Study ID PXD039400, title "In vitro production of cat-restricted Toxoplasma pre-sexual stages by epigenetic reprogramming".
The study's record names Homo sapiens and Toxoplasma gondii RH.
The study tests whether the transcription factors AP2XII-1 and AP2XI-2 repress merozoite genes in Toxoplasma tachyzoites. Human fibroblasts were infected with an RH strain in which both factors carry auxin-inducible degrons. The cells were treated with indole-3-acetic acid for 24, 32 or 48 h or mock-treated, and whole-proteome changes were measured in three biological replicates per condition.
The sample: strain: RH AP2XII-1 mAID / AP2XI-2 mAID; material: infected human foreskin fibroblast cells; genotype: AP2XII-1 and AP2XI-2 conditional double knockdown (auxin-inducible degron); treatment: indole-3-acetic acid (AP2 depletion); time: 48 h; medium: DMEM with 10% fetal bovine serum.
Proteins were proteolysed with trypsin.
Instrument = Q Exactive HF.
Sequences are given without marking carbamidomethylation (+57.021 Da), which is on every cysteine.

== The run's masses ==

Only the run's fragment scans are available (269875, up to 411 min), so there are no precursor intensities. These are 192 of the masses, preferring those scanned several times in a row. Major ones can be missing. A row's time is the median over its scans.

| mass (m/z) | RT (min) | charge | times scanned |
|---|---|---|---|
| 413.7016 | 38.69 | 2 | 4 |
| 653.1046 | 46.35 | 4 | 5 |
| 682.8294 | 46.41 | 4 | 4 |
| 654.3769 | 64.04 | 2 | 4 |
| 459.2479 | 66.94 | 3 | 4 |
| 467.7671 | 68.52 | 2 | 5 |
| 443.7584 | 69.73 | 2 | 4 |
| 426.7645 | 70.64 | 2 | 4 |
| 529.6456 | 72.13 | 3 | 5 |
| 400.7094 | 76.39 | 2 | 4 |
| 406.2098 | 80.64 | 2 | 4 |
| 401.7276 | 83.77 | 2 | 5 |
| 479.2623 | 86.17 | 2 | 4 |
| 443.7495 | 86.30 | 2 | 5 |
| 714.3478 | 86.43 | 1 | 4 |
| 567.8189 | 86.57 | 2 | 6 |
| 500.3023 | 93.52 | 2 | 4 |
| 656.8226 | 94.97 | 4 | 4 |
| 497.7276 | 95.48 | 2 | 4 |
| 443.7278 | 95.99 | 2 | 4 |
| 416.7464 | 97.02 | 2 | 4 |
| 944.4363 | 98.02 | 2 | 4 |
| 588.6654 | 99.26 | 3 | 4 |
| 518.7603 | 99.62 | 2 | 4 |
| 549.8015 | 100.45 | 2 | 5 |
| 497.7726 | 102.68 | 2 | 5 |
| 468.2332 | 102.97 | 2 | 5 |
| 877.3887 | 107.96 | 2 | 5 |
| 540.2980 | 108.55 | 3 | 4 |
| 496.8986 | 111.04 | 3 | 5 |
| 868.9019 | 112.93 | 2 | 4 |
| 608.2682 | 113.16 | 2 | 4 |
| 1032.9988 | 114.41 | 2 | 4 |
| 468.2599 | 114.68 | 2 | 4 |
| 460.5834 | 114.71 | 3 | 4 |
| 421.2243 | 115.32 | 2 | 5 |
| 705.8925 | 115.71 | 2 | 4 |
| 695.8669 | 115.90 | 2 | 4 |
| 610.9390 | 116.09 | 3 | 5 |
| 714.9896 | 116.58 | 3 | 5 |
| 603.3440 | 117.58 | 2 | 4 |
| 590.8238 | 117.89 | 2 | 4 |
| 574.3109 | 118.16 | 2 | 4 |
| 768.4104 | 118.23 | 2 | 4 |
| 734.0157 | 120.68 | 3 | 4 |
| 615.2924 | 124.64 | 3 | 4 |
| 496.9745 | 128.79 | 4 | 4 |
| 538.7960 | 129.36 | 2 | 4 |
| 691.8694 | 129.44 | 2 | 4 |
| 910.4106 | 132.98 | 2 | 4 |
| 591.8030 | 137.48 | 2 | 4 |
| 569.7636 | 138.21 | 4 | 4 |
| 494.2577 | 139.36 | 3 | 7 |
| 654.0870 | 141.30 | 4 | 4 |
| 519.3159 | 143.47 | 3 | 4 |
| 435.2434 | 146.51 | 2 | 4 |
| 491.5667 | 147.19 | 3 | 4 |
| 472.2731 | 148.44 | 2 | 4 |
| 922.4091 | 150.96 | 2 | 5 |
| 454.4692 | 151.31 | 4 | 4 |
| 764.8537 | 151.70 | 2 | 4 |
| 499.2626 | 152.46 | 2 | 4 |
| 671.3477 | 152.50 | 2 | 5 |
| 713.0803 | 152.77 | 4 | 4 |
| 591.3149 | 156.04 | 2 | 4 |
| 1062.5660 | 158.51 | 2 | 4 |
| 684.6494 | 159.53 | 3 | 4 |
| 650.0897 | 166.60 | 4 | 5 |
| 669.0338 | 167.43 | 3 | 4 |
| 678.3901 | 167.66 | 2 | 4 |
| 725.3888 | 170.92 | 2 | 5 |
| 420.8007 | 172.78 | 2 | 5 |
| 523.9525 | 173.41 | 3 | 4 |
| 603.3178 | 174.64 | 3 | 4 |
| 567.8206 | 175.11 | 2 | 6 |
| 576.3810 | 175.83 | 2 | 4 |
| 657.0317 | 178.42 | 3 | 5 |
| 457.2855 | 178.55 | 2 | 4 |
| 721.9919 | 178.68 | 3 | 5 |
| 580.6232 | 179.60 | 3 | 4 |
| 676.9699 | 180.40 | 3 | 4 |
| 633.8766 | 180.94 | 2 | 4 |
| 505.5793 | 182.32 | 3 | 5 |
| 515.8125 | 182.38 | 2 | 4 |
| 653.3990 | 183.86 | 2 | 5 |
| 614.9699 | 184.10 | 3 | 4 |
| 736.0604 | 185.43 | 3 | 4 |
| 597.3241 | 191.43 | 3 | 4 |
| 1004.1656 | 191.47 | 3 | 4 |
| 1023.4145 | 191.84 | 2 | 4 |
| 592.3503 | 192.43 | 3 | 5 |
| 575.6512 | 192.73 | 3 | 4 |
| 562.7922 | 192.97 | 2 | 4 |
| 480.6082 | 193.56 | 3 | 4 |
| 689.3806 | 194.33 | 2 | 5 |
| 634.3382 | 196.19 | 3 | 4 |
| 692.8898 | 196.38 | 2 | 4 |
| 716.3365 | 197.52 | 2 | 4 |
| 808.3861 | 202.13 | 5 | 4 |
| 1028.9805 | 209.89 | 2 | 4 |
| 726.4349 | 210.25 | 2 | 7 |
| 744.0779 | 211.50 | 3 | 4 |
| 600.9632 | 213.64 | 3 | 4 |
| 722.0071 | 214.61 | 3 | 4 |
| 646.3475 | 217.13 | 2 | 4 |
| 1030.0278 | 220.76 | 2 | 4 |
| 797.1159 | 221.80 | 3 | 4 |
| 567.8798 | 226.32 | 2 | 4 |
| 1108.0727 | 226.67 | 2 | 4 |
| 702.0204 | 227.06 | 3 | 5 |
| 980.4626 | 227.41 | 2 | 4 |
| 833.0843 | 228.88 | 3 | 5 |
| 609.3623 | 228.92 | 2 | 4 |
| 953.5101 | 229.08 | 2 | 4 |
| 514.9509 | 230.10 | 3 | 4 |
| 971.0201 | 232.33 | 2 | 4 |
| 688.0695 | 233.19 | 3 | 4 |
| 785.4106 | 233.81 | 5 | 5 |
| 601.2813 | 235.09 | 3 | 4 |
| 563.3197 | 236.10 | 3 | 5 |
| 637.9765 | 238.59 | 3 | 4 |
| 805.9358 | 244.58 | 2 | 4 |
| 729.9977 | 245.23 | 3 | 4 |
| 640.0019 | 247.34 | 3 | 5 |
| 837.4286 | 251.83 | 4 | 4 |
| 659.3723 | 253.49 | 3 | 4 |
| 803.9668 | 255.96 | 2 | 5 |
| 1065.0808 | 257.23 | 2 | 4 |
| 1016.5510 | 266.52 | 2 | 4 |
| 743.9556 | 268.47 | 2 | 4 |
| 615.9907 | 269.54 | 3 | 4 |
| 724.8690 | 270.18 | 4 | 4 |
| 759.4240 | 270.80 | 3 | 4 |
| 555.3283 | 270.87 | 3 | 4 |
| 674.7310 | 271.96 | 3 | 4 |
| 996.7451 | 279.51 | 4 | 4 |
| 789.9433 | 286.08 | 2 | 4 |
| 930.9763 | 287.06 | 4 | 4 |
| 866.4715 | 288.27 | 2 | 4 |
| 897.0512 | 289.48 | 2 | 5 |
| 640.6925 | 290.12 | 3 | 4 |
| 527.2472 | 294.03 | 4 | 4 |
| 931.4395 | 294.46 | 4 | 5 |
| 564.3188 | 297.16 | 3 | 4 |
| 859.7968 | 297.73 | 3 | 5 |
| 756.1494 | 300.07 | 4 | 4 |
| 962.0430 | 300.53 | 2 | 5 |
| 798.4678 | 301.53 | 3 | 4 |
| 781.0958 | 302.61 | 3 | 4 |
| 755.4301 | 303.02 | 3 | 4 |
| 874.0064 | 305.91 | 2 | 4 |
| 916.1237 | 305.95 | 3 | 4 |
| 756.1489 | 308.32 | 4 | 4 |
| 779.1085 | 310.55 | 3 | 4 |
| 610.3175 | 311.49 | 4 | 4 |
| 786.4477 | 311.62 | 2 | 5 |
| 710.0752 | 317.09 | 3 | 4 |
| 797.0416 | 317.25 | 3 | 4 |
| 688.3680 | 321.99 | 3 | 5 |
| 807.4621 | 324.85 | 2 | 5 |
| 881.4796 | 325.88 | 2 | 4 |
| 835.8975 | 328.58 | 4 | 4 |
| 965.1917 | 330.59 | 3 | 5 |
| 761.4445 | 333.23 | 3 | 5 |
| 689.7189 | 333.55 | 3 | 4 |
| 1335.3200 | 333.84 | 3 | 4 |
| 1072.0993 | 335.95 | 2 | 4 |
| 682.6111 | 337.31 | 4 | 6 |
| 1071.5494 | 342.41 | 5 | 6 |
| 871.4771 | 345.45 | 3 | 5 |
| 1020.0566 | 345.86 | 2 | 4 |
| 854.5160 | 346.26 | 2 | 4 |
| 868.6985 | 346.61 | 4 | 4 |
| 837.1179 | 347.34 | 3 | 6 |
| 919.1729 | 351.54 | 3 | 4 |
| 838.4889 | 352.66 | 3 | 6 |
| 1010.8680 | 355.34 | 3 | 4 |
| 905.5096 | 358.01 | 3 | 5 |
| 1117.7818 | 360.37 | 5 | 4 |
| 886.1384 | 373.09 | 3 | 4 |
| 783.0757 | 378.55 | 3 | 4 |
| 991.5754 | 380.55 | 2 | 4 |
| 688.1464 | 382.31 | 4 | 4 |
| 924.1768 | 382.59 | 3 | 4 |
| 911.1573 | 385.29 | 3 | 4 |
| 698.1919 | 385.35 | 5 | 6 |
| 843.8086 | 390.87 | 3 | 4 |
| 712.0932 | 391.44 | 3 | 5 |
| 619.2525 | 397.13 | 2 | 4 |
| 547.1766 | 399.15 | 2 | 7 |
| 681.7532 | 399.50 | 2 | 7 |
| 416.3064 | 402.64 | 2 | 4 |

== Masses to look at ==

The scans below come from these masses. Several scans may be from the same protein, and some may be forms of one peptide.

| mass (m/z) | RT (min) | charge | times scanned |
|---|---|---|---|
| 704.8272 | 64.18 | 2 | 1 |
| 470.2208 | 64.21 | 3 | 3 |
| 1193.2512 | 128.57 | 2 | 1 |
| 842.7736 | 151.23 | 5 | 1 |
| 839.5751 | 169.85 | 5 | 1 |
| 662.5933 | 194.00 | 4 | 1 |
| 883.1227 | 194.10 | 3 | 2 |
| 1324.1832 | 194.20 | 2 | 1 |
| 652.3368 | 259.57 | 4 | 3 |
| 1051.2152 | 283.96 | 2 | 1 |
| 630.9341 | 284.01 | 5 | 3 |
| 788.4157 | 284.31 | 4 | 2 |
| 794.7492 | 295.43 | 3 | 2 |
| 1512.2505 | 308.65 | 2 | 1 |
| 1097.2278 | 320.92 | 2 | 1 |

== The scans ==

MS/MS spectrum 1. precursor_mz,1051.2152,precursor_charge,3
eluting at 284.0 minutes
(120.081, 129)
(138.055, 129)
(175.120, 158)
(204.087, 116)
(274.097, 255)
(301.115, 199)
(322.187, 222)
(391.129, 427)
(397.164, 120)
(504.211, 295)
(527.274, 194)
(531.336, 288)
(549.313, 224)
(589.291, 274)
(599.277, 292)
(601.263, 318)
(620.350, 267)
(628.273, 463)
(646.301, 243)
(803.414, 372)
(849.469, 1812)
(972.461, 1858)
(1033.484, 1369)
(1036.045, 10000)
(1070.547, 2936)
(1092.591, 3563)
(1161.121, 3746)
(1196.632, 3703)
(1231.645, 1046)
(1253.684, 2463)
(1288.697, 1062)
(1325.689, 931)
Assigned peaks:
y1 +R 175.120
y2 +F 322.187
y10 1231.645
y14 2+ 849.469
y17 2+ +PFE 1036.045
y18 2+ +L 1092.591
y19 2+ +H 1161.121
y20 2+ +A 1196.632
y22 2+ +AL 1288.697
b3 +TEC 391.129
b4 +L 504.211
b6-H2O 628.273
Imm-F 120.081
Putative peptide: TECLAALAHLPFEPNVRPSLFSHQLFR via the M+1 peak (0.90)
Source protein: Putative eukaryotic translation initiation factor 3 subunit 7 (TGRH88_009250, A0A7J6KD95, Toxoplasma gondii)

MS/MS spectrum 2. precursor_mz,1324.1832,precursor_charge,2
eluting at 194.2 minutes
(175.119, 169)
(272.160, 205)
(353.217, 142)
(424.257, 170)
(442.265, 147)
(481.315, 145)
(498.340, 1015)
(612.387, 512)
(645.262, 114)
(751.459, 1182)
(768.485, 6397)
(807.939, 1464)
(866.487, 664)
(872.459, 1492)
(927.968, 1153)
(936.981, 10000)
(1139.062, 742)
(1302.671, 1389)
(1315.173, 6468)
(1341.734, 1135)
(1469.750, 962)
Assigned peaks:
y1 +R 175.119
y4 +PLL 498.340
y6 +NR 768.485
y13 2+ 807.939
y14 2+ +E 872.459
y15 2+ +E 936.981
y19 2+ 1139.062
b3 +GIT 272.160
b5 +VA 442.265
y4-NH3 481.315
y6-NH3 751.459
y7-NH3 866.487
y11-NH3 1341.734
y15-H2O 2+ 927.968
b4-H2O 353.217
b5-H2O 424.257
precursor-H2O 2+ 1315.173
Putative peptide: GITVAFADEEQQFQTVDNRPLLR (0.90)
Source protein: Putative eukaryotic translation initiation factor 3 subunit 7 (TGRH88_009250, A0A7J6KD95, Toxoplasma gondii)

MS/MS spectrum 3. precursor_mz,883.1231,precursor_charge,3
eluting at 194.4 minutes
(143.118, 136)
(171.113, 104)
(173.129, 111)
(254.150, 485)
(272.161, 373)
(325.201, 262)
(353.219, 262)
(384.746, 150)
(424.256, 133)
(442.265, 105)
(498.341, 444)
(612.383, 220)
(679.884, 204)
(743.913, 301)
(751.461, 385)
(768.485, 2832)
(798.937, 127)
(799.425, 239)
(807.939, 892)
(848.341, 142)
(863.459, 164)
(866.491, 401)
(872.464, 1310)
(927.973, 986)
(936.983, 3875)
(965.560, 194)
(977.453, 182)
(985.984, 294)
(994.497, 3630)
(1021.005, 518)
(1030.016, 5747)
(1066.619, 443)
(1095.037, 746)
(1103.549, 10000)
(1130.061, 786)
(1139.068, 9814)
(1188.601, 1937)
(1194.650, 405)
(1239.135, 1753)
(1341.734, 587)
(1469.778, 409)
Same neutral mass as scan 2, at another charge and at about the same time. The peaks in common include that scan's b3, b5, y4, y6, y13 2+, y14 2+, y15 2+ and y19 2+.
Assigned peaks:
y4 498.341
y6 +NR 768.485
y6 2+ 384.746
y11 2+ 679.884
y12 2+ +Q 743.913
y13 2+ +Q 807.939
y14 2+ +E 872.464
y15 2+ +E 936.983
y16 2+ +D 994.497
y17 2+ +A 1030.016
y18 2+ +F 1103.549
y19 2+ +A 1139.068
y20 2+ +V 1188.601
y21 2+ +T 1239.135
b2 +GI 171.113
b3 +T 272.161
b5 +VA 442.265
y6-NH3 751.461
y7-NH3 866.491
y8-NH3 965.560
y11-NH3 1341.734
y12-NH3 1469.778
y13-H2O 2+ 798.937
y13-NH3 2+ 799.425
y14-H2O 2+ 863.459
y15-H2O 2+ 927.973
y16-NH3 2+ 985.984
y17-H2O 2+ 1021.005
y18-NH3 2+ 1095.037
y19-H2O 2+ 1130.061
b3-H2O 254.150
b4-H2O 353.219
b5-H2O 424.256
a2 143.118
Putative peptide: GITVAFADEEQQFQTVDNRPLLR (0.99)
Source protein: Putative eukaryotic translation initiation factor 3 subunit 7 (TGRH88_009250, A0A7J6KD95, Toxoplasma gondii)

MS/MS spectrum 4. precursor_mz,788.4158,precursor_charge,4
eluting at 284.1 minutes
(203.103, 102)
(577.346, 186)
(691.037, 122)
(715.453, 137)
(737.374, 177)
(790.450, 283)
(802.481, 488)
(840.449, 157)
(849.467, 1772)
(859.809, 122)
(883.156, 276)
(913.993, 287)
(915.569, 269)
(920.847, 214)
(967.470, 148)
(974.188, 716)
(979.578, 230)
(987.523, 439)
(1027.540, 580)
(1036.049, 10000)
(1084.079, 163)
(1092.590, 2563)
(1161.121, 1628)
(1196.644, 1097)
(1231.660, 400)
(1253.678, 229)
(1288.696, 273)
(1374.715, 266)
Assigned peaks:
y10 1231.660
y14 2+ 849.467
y15 2+ +E 913.993
y16 2+ +F 987.523
y17 2+ +P 1036.049
y17 3+ 691.037
y18 2+ +L 1092.590
y19 2+ +H 1161.121
y20 2+ +A 1196.644
y22 2+ +AL 1288.696
y23 3+ +A 883.156
y24 3+ +L 920.847
y25 3+ +C 974.188
b9 967.470
y17-NH3 2+ 1027.540
y18-NH3 2+ 1084.079
a2 203.103
Putative peptide: TECLAALAHLPFEPNVRPSLFSHQLFR (0.90)
Source protein: Putative eukaryotic translation initiation factor 3 subunit 7 (TGRH88_009250, A0A7J6KD95, Toxoplasma gondii)

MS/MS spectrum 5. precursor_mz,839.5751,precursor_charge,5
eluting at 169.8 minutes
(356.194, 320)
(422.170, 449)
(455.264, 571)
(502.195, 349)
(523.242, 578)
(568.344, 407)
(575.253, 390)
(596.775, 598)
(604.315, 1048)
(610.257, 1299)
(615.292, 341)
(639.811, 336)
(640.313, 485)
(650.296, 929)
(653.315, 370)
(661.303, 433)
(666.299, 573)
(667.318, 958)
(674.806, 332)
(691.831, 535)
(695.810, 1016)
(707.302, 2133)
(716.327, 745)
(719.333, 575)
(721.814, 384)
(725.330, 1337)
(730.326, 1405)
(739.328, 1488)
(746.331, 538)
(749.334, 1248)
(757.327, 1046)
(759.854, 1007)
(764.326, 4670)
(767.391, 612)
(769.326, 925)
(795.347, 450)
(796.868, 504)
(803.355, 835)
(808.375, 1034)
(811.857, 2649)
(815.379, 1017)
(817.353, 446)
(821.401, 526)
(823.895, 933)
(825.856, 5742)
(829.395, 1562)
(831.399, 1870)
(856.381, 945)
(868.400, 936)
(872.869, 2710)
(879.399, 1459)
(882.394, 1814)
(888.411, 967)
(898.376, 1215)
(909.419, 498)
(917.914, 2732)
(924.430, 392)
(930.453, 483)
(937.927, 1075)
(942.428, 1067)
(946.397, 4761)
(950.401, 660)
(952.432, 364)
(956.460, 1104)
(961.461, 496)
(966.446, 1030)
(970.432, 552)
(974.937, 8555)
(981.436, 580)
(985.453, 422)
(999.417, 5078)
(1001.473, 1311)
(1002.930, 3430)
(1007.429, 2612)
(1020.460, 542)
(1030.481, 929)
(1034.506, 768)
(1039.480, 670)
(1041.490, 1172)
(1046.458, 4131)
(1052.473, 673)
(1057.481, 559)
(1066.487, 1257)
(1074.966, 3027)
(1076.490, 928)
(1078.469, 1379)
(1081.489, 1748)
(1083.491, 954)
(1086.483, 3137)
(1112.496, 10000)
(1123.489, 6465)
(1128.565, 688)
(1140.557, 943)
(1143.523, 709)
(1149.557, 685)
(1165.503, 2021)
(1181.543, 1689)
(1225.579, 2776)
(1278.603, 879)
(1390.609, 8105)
Assigned peaks:
y3 +CDK 422.170
y5 +ST 610.257
y6 +P 707.302
y7 +G 764.326
y8 +W 950.401
y9 +G 1007.429
y10 +A 1078.469
y11 +S 1165.503
y13 +PQ 1390.609
y13 2+ 695.810
y16 2+ +GCH 872.869
y17 2+ +F 946.397
y18 2+ +L 1002.930
y19 2+ +S 1046.458
y20 2+ +G 1074.966
y21 2+ +P 1123.489
y21 3+ 749.334
b4 502.195
b12 2+ 757.327
b13 2+ +H 825.856
b14 2+ +I 882.394
b15 2+ +A 917.914
b16 2+ +N 974.937
b16 3+ 650.296
b21 2+ 1225.579
b27 3+ 1039.480
b13-NH3 2+ 817.353
b19-H2O 2+ 1086.483
b20-NH3 2+ 1143.523
Putative peptide: [Acetyl]-MEQASEERPHFEHIANPGSLFGCHPQSAGWGPSTCDK (0.99)
Source protein: Putative eukaryotic translation initiation factor 3 subunit 7 (TGRH88_009250, A0A7J6KD95, Toxoplasma gondii)
Likely also present: VINQILTEMDGMSTK (2+, m/z 840.42): b4 455.264, b5 568.344, y7 769.326, y9 999.417, y10 1112.496

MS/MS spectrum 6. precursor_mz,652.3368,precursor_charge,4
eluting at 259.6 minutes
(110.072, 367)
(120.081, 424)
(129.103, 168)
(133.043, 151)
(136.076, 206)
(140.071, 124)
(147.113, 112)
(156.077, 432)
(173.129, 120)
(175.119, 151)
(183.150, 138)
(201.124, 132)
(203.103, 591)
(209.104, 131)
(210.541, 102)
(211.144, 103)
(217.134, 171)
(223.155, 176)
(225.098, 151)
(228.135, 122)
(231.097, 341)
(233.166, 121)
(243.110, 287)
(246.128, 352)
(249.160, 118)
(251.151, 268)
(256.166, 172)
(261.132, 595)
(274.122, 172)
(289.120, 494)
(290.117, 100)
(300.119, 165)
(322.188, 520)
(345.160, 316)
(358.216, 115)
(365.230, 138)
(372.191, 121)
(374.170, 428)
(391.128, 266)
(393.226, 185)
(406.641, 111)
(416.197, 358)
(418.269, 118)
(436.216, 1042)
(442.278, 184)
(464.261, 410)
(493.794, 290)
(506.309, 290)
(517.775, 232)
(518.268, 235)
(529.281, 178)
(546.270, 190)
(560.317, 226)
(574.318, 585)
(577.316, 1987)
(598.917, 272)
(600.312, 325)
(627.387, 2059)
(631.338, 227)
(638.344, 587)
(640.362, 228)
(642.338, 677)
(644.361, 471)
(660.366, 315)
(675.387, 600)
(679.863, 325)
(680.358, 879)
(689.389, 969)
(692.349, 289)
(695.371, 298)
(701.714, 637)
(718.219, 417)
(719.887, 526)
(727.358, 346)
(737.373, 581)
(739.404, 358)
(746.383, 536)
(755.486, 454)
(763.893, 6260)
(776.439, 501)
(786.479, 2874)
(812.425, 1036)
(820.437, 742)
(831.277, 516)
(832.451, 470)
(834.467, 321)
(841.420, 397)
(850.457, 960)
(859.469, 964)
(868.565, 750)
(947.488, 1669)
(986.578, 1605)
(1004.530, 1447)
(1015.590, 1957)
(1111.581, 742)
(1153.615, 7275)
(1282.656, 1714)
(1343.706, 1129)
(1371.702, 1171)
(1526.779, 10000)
Relative to scan 4, the neutral mass is about 544.32 Da lighter. Moved by the same mass, divided by the ion's charge: scan 4's y14 2+ to 577.316 (y10 2+ here), y17 2+ to 763.893 (y13 2+ here), y18 2+ to 820.437 (y14 2+ here), y23 3+ to 701.714 (y19 3+ here), y24 3+ to 739.404 (y20 3+ here).
Assigned peaks:
y1 +H 156.077
y2 +S 243.110
y10 1153.615
y10 2+ 577.316
y11 +E 1282.656
y13 +PF 1526.779
y13 2+ 763.893
y14 2+ +L 820.437
y19 3+ 701.714
y20 3+ +L 739.404
b2 +TE 231.097
b3 +C 391.128
b13 2+ 727.358
y2-H2O 225.098
a2 203.103
internal SL-CO 173.129
internal LP-CO 183.150
internal SL 201.124
internal AH 209.104
internal LP 211.144
internal HL-CO 223.155
internal CL-CO 246.128
internal HL 251.151
internal LAA 256.166
internal CL 274.122
internal LAH 322.188
internal CLA 345.160
internal LPF 358.216
internal PFE 374.170
internal ALAH 393.226
internal CLAA 416.197
Imm-H 110.072
Imm-F 120.081
Imm-C(cam) 133.043
Putative peptide: TECLAALAHLPFEPNVRPSLFSH (0.90)
Source protein: Putative eukaryotic translation initiation factor 3 subunit 7 (TGRH88_009250, A0A7J6KD95, Toxoplasma gondii)

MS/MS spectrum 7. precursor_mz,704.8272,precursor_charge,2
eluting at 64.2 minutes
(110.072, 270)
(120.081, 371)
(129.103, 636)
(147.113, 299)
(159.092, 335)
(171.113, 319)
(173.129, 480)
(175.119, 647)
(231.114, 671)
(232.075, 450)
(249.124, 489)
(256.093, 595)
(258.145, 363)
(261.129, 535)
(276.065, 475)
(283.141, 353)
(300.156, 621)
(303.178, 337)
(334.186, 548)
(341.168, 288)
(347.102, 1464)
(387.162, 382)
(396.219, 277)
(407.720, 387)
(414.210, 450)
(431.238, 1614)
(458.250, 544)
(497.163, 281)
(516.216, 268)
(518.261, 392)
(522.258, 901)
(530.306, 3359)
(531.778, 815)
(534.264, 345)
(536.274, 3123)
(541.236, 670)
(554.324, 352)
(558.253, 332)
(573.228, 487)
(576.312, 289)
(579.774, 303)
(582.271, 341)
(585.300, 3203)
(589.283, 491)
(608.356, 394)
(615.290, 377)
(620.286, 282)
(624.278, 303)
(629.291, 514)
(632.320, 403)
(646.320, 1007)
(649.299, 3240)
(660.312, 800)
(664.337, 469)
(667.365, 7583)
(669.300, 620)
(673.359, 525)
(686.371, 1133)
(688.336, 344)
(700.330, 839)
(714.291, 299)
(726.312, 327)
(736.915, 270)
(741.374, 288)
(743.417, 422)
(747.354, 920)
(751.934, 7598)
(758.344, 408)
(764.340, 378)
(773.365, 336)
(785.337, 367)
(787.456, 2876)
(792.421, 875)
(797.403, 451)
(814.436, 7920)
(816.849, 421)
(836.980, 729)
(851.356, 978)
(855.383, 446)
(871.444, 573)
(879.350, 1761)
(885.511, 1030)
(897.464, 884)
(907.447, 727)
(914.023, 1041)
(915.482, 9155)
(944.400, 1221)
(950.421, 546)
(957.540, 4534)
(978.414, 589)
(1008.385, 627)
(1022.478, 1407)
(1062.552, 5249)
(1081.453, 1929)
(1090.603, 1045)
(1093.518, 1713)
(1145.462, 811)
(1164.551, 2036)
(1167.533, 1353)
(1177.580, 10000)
Assigned peaks:
y1 +R 175.119
y2 +Q 303.178
y3 +Q 431.238
y4 +V 530.306
y5 +H 667.365
y5 2+ 334.186
y6 +F 814.436
y6 2+ 407.720
y7 +T 915.482
y7 2+ 458.250
y8 +F 1062.552
y8 2+ 531.778
y9 +D 1177.580
y10 2+ +C 669.300
b2 +AC 232.075
b3 +D 347.102
b7 879.350
b8 +V 978.414
y3-NH3 414.210
y6-NH3 797.403
y7-H2O 897.464
a7 851.356
a8 950.421
internal FT-H2O 231.114
internal FT 249.124
internal CD 276.065
Imm-H 110.072
Imm-F 120.081
Putative peptide: ACDFTFHVQQR (0.99)
Source protein: Putative eukaryotic translation initiation factor 3 subunit 7 (TGRH88_009250, A0A7J6KD95, Toxoplasma gondii)
Likely also present: LGEMWNNTAADDKQPYEK (3+, m/z 703.99): y1 147.113, b2 171.113, b3 300.156, y4 536.274, y8 1022.478, y9 1093.518, y10 1164.551

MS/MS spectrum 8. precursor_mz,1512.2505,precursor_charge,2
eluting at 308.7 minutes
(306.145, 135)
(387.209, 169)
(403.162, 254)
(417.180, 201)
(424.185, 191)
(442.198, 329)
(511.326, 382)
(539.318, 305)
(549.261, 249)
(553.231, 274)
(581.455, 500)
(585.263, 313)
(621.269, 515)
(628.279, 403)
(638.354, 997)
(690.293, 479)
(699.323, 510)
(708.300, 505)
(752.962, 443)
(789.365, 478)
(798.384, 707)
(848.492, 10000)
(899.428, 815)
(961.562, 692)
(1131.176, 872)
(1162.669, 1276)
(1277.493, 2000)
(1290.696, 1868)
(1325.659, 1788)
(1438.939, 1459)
Assigned peaks:
y5 638.354
y7 +PL 848.492
y8 +I 961.562
y11 +EAE 1290.696
b3 +AFS 306.145
b5 +EW 621.269
b6 +S 708.300
b4-H2O 417.180
b6-H2O 690.293
b7-H2O 789.365
internal SEW 403.162
internal PTNE 442.198
internal PLSQL 539.318
internal PTNEW 628.279
Putative peptide: AFSEWSVQPTNEWAVEAEIPLSQLYK via the M+1 peak (0.85)
Source protein: Putative eukaryotic translation initiation factor 3 subunit 7 (TGRH88_009250, A0A7J6KD95, Toxoplasma gondii)

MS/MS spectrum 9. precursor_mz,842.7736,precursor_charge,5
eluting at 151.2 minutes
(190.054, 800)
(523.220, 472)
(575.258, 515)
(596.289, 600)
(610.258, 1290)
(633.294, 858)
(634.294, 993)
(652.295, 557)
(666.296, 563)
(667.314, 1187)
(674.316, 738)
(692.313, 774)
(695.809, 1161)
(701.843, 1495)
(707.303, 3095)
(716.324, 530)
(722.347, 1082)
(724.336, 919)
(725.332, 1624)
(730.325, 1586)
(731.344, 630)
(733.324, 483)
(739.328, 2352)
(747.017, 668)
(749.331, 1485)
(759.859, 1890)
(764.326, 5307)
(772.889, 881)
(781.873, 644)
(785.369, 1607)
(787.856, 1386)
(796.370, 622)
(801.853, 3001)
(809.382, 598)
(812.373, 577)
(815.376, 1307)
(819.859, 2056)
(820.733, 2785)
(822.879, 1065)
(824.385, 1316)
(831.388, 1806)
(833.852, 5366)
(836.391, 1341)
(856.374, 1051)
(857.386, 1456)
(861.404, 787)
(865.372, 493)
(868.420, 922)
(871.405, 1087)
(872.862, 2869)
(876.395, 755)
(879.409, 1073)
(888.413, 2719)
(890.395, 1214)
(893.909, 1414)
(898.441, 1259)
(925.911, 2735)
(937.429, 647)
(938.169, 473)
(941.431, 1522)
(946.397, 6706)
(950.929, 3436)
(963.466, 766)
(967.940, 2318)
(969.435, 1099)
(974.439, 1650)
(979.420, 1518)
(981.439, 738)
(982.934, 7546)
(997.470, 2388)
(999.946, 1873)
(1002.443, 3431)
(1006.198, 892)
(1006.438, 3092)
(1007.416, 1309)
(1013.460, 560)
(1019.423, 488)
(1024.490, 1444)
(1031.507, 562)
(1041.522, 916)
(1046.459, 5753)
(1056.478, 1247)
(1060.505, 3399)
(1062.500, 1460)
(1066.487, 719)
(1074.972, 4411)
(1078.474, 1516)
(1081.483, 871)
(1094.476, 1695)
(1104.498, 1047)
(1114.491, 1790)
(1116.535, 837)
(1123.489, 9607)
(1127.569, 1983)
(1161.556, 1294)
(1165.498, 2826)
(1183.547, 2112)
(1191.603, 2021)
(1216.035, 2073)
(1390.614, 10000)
Against scan 5, the neutral mass is about 15.99 Da heavier. Shared peaks include scan 5's y13, y13 2+, y16 2+, y17 2+, y19 2+, y20 2+, y21 2+ and y21 3+. Moved by the same mass, divided by the ion's charge: that scan's b13 2+ to 833.852, b14 2+ to 890.395, b15 2+ to 925.911, b16 2+ to 982.934.
Assigned peaks:
y4 523.220
y5 +S 610.258
y6 +P 707.303
y7 +G 764.326
y9 +GW 1007.416
y10 +A 1078.474
y11 +S 1165.498
y13 +PQ 1390.614
y13 2+ 695.809
y16 2+ +GCH 872.862
y17 2+ +F 946.397
y19 2+ +SL 1046.459
y20 2+ +G 1074.972
y21 2+ +P 1123.489
y21 3+ 749.331
y23 2+ +AN 1216.035
y26 3+ +EHI 937.429
b1 +[Acetyl]-M[Oxidation] 190.054
b8 1019.423
b13 2+ 833.852
b14 2+ +I 890.395
b15 2+ +A 925.911
b16 2+ +N 982.934
y21-H2O 2+ 1114.491
b19-H2O 2+ 1094.476
Putative peptide: [Acetyl]-M[Oxidation]EQASEERPHFEHIANPGSLFGCHPQSAGWGPSTCDK (0.99)
Source protein: Putative eukaryotic translation initiation factor 3 subunit 7 (TGRH88_009250, A0A7J6KD95, Toxoplasma gondii)

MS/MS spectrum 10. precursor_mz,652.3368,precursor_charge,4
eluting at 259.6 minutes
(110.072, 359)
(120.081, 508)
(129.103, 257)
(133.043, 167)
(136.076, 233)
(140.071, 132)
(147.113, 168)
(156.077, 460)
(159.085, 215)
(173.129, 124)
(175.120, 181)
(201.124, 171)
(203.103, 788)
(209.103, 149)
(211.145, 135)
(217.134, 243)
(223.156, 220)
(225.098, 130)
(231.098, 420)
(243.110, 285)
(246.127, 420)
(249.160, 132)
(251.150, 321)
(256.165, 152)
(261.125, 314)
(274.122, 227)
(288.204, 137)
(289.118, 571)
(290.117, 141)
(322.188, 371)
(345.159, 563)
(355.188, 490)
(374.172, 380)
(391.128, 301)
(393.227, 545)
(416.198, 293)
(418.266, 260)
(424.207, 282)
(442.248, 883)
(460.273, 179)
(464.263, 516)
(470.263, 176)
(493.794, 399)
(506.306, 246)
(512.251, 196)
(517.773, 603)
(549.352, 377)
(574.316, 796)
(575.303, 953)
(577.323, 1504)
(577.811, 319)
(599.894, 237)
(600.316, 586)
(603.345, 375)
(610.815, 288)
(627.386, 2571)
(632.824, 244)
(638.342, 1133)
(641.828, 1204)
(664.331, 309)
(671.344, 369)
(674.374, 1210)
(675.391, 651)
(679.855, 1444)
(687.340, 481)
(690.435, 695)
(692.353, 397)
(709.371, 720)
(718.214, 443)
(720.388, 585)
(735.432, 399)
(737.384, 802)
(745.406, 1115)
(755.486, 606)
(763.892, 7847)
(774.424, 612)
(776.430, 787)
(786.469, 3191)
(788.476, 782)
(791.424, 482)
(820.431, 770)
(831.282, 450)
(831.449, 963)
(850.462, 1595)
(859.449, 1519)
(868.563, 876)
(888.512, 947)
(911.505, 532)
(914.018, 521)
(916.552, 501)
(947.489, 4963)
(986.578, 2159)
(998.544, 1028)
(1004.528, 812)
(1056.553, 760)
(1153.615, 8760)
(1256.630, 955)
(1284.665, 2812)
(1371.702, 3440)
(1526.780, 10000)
Same precursor as scan 6 and at about the same time. Recurring here: scan 6's b2, b3, y1, y2, y10, y13, y13 2+ and y14 2+.
Assigned peaks:
y1 +H 156.077
y2 +S 243.110
y6 687.340
y9 +NVR 1056.553
y10 +P 1153.615
y11 2+ +E 641.828
y13 +PF 1526.780
y13 2+ 763.892
y14 2+ +L 820.431
b2 +TE 231.098
b3 +C 391.128
y2-H2O 225.098
y11-H2O 2+ 632.824
a2 203.103
internal LAA 256.165
internal LAH 322.188
internal CLA 345.159
internal PFE 374.172
internal ALAH 393.227
internal CLAA 416.198
Imm-H 110.072
Imm-F 120.081
Imm-C(cam) 133.043
Putative peptide: TECLAALAHLPFEPNVRPSLFSH (0.90)
Source protein: Putative eukaryotic translation initiation factor 3 subunit 7 (TGRH88_009250, A0A7J6KD95, Toxoplasma gondii)

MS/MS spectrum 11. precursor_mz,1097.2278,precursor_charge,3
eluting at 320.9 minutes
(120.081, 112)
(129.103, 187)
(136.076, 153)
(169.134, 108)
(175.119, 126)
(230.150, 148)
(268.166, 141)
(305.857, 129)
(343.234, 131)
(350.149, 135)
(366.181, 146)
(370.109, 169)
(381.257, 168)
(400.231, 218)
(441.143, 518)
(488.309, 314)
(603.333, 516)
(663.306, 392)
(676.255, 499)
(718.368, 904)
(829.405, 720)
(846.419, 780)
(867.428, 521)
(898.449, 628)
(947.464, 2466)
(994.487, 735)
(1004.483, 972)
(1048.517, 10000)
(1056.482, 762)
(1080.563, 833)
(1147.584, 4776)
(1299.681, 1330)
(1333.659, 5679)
Assigned peaks:
y4 488.309
y5 +D 603.333
y6 +D 718.368
y7 +Q 846.419
y8 +T 947.464
y9 +T 1048.517
y10 +V 1147.584
y11 +W 1333.659
b2 +TK 230.150
b3 +L 343.234
y1-H2O 129.103
y7-NH3 829.405
internal PVA 268.166
internal YW 350.149
Imm-F 120.081
Imm-Y 136.076
Putative peptide: TKLPVALQNLSSNFDYYWVTTQDDDLIK via the M+2 peak (0.85)
Source protein: Putative eukaryotic translation initiation factor 3 subunit 7 (TGRH88_009250, A0A7J6KD95, Toxoplasma gondii)

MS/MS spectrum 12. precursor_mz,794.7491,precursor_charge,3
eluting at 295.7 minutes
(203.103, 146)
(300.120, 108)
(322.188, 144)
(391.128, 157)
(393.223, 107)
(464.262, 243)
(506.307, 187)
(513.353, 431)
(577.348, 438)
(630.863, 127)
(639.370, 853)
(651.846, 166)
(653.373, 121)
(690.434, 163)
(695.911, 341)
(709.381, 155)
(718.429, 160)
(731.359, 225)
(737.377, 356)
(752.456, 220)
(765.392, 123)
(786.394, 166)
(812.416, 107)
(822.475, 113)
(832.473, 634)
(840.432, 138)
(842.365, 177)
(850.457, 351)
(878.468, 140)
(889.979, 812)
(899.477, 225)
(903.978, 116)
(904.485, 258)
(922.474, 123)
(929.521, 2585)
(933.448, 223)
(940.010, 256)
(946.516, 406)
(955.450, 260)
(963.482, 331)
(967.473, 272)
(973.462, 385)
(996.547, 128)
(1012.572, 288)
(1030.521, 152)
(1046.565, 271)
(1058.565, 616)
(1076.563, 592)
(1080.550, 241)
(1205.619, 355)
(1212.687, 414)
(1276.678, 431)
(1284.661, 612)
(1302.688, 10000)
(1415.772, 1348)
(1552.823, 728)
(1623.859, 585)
Against scan 6, the neutral mass is about 224.09 Da lighter. The peaks in common include scan 6's b3. Moved by the same mass, divided by the ion's charge: scan 6's y10 to 929.521 (y8 here), y11 to 1058.565 (y9 here), y13 to 1302.688 (y11 here), y13 2+ to 651.846 (y11 2+ here).
Assigned peaks:
y6 718.429
y7 +N 832.473
y8 +P 929.521
y9 +E 1058.565
y10 +F 1205.619
y11 +P 1302.688
y11 2+ 651.846
y12 +L 1415.772
y13 +H 1552.823
y14 +A 1623.859
y16 2+ +AL 904.485
y17 2+ +A 940.010
y18 2+ +L 996.547
y19 2+ +C 1076.563
b3 +TEC 391.128
b9 967.473
b10 +L 1080.550
y11-H2O 1284.661
a2 203.103
internal LAH 322.188
internal ALAH 393.223
Putative peptide: TECLAALAHLPFEPNVRPSLF (0.99)
Source protein: Putative eukaryotic translation initiation factor 3 subunit 7 (TGRH88_009250, A0A7J6KD95, Toxoplasma gondii)

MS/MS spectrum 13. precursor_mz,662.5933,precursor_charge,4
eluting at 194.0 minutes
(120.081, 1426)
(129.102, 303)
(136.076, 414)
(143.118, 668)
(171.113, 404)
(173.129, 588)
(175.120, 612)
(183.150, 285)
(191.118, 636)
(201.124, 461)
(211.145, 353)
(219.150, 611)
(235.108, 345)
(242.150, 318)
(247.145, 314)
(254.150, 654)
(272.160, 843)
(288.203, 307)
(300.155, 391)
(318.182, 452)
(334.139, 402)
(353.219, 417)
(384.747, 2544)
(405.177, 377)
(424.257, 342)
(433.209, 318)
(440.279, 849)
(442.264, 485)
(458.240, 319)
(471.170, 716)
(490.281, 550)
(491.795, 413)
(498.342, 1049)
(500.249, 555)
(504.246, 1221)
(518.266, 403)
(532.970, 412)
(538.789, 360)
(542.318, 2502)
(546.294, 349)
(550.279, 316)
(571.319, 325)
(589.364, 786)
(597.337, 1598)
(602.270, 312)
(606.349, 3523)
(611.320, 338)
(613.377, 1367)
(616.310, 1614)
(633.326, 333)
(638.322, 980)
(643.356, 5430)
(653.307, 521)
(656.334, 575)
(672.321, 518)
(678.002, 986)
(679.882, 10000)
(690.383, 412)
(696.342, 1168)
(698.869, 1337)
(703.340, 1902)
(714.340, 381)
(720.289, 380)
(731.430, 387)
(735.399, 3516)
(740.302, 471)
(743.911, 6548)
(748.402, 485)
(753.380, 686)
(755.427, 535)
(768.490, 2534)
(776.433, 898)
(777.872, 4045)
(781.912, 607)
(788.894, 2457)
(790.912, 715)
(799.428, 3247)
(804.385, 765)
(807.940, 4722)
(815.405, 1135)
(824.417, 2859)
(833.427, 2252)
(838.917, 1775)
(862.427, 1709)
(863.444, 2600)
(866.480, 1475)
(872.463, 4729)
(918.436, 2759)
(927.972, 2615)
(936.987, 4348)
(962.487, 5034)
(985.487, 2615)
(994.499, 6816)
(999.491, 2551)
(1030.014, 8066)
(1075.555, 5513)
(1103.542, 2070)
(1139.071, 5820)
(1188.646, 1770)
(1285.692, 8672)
The same neutral mass as scan 3, in a different charge state and at about the same time. The peaks in common include that scan's y12 2+, y13 2+, y14 2+, y15 2+, y16 2+, y17 2+, y18 2+ and y19 2+.
Assigned peaks:
y1 +R 175.120
y2 +L 288.203
y4 +PL 498.342
y6 +NR 768.490
y6 2+ 384.747
y8 2+ +VD 491.795
y9 2+ +T 542.318
y10 2+ +Q 606.349
y11 2+ +F 679.882
y12 2+ +Q 743.911
y13 2+ +Q 807.940
y14 2+ +E 872.463
y15 2+ +E 936.987
y16 2+ +D 994.499
y17 2+ +A 1030.014
y18 2+ +F 1103.542
y19 2+ +A 1139.071
b2 +GI 171.113
b3 +T 272.160
b5 +VA 442.264
y7-NH3 866.480
y10-H2O 2+ 597.337
y12-NH3 2+ 735.399
y13-NH3 2+ 799.428
y15-H2O 2+ 927.972
y16-H2O 2+ 985.487
b3-H2O 254.150
b4-H2O 353.219
b5-H2O 424.257
b6-H2O 571.319
a2 143.118
internal TV-CO 173.129
internal PL-CO 183.150
internal TV 201.124
internal PL 211.145
internal FAD 334.139
internal AFAD 405.177
Imm-F 120.081
Putative peptide: GITVAFADEEQQFQTVDNRPLLR (0.99)
Source protein: Putative eukaryotic translation initiation factor 3 subunit 7 (TGRH88_009250, A0A7J6KD95, Toxoplasma gondii)
Likely also present: FVAIDAPEEDFEPLLEEDKEGKK (4+, m/z 662.83): b2 247.145, b3 318.182, b5 546.294, y5 589.364, y8 962.487, y10 1188.646

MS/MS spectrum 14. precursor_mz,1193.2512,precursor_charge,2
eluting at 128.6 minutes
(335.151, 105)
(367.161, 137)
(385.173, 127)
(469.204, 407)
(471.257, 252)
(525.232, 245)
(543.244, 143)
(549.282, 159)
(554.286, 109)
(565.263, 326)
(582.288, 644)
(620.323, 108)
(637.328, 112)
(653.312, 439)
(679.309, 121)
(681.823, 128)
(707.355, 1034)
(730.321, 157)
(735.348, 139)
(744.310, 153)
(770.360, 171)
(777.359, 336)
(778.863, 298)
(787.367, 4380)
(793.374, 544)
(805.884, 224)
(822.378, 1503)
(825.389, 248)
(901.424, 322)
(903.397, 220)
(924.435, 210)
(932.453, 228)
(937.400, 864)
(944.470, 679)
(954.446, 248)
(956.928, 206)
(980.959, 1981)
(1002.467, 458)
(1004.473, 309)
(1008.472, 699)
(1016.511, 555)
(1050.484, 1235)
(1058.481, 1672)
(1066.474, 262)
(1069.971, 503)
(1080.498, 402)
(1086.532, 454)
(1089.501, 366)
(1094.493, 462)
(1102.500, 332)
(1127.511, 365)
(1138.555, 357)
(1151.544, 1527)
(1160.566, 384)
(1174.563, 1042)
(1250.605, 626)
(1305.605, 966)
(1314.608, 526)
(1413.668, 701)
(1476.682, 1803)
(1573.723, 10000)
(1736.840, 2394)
Assigned peaks: no ion series assigned
Putative peptide: unassigned

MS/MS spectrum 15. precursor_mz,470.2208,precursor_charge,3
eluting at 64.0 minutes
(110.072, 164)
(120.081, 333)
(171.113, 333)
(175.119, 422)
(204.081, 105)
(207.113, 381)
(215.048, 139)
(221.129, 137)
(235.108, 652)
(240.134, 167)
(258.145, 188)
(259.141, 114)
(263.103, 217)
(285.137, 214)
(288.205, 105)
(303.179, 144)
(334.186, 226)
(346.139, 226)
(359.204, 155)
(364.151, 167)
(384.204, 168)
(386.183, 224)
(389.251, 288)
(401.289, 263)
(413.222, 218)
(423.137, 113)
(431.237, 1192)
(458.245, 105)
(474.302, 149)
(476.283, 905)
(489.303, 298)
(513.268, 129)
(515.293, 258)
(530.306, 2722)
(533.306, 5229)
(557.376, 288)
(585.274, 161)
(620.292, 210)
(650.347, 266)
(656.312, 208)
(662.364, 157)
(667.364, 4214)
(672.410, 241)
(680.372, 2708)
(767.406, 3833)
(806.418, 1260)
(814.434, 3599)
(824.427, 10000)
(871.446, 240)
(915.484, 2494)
The same neutral mass as scan 7, at another charge and at about the same time. The peaks in common include that scan's y2, y3, y4, y5, y5 2+, y6, y7 and y7 2+.
Assigned peaks:
y1 +R 175.119
y2 +Q 303.179
y3 +Q 431.237
y4 +V 530.306
y5 +H 667.364
y5 2+ 334.186
y6 +F 814.434
y7 +T 915.484
y7 2+ 458.245
a2 204.081
internal DFT-H2O 346.139
internal DFT 364.151
internal FHV 384.204
internal TFH 386.183
internal CDF 423.137
Imm-H 110.072
Imm-F 120.081
Putative peptide: ACDFTFHVQQR (0.99)
Source protein: Putative eukaryotic translation initiation factor 3 subunit 7 (TGRH88_009250, A0A7J6KD95, Toxoplasma gondii)

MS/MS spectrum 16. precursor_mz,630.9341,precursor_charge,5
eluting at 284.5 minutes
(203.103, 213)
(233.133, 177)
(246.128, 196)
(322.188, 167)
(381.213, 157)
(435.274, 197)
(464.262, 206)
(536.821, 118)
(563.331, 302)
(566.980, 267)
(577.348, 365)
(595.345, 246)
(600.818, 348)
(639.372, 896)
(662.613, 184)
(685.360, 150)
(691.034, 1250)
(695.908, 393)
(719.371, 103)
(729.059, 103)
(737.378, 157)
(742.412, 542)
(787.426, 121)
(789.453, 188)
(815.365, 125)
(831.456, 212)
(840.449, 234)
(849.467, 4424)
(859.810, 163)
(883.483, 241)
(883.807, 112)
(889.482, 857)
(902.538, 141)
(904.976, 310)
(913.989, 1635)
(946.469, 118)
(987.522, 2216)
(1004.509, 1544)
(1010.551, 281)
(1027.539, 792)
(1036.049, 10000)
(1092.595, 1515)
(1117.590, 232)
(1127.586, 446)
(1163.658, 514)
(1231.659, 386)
Same neutral mass as scan 4, in a different charge state and at about the same time. Shared peaks include scan 4's y10, y14 2+, y15 2+, y16 2+, y17 2+, y17 3+ and y18 2+.
Assigned peaks:
y2 +FR 322.188
y3 +L 435.274
y4 +Q 563.331
y6 +SH 787.426
y10 1231.659
y14 2+ 849.467
y15 2+ +E 913.989
y16 2+ +F 987.522
y17 2+ +P 1036.049
y17 3+ 691.034
y18 2+ +L 1092.595
y9-NH3 1117.590
y15-H2O 2+ 904.976
y17-NH3 2+ 1027.539
a2 203.103
Putative peptide: TECLAALAHLPFEPNVRPSLFSHQLFR (0.90)
Source protein: Putative eukaryotic translation initiation factor 3 subunit 7 (TGRH88_009250, A0A7J6KD95, Toxoplasma gondii)

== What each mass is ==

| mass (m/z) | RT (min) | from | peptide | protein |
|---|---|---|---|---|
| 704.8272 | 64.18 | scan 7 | ACDFTFHVQQR | Putative eukaryotic translation initiation factor 3 subunit 7 (A0A7J6KD95) |
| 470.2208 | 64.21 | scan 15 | ACDFTFHVQQR | Putative eukaryotic translation initiation factor 3 subunit 7 (A0A7J6KD95) |
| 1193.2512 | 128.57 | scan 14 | not assigned | - |
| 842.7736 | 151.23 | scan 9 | [Acetyl]-M[Oxidation]EQASEERPHFEHIANPGSLFGCHPQSAGWGPSTCDK | Putative eukaryotic translation initiation factor 3 subunit 7 (A0A7J6KD95) |
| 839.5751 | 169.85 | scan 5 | [Acetyl]-MEQASEERPHFEHIANPGSLFGCHPQSAGWGPSTCDK | Putative eukaryotic translation initiation factor 3 subunit 7 (A0A7J6KD95) |
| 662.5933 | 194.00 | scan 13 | GITVAFADEEQQFQTVDNRPLLR | Putative eukaryotic translation initiation factor 3 subunit 7 (A0A7J6KD95) |
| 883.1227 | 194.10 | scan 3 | GITVAFADEEQQFQTVDNRPLLR | Putative eukaryotic translation initiation factor 3 subunit 7 (A0A7J6KD95) |
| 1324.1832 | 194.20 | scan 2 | GITVAFADEEQQFQTVDNRPLLR | Putative eukaryotic translation initiation factor 3 subunit 7 (A0A7J6KD95) |
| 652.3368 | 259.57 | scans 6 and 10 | TECLAALAHLPFEPNVRPSLFSH | Putative eukaryotic translation initiation factor 3 subunit 7 (A0A7J6KD95) |
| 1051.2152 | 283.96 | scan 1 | TECLAALAHLPFEPNVRPSLFSHQLFR via the M+1 peak | Putative eukaryotic translation initiation factor 3 subunit 7 (A0A7J6KD95) |
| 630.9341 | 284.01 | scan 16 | TECLAALAHLPFEPNVRPSLFSHQLFR | Putative eukaryotic translation initiation factor 3 subunit 7 (A0A7J6KD95) |
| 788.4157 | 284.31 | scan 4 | TECLAALAHLPFEPNVRPSLFSHQLFR | Putative eukaryotic translation initiation factor 3 subunit 7 (A0A7J6KD95) |
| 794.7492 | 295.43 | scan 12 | TECLAALAHLPFEPNVRPSLF | Putative eukaryotic translation initiation factor 3 subunit 7 (A0A7J6KD95) |
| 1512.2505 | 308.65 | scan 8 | AFSEWSVQPTNEWAVEAEIPLSQLYK via the M+1 peak | Putative eukaryotic translation initiation factor 3 subunit 7 (A0A7J6KD95) |
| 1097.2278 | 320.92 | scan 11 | TKLPVALQNLSSNFDYYWVTTQDDDLIK via the M+2 peak | Putative eukaryotic translation initiation factor 3 subunit 7 (A0A7J6KD95) |

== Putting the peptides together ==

- Scans 1, 2, 3, 4, 5, 6, 7, 8, 9, 10, 11, 12, 13, 15 and 16: 8 peptides of Putative eukaryotic translation initiation factor 3 subunit 7 (TGRH88_009250, A0A7J6KD95, Toxoplasma gondii). These scans cover residues 375-411, 415-452, 461-483, 545-570 and 601-628 of its 2203 residues.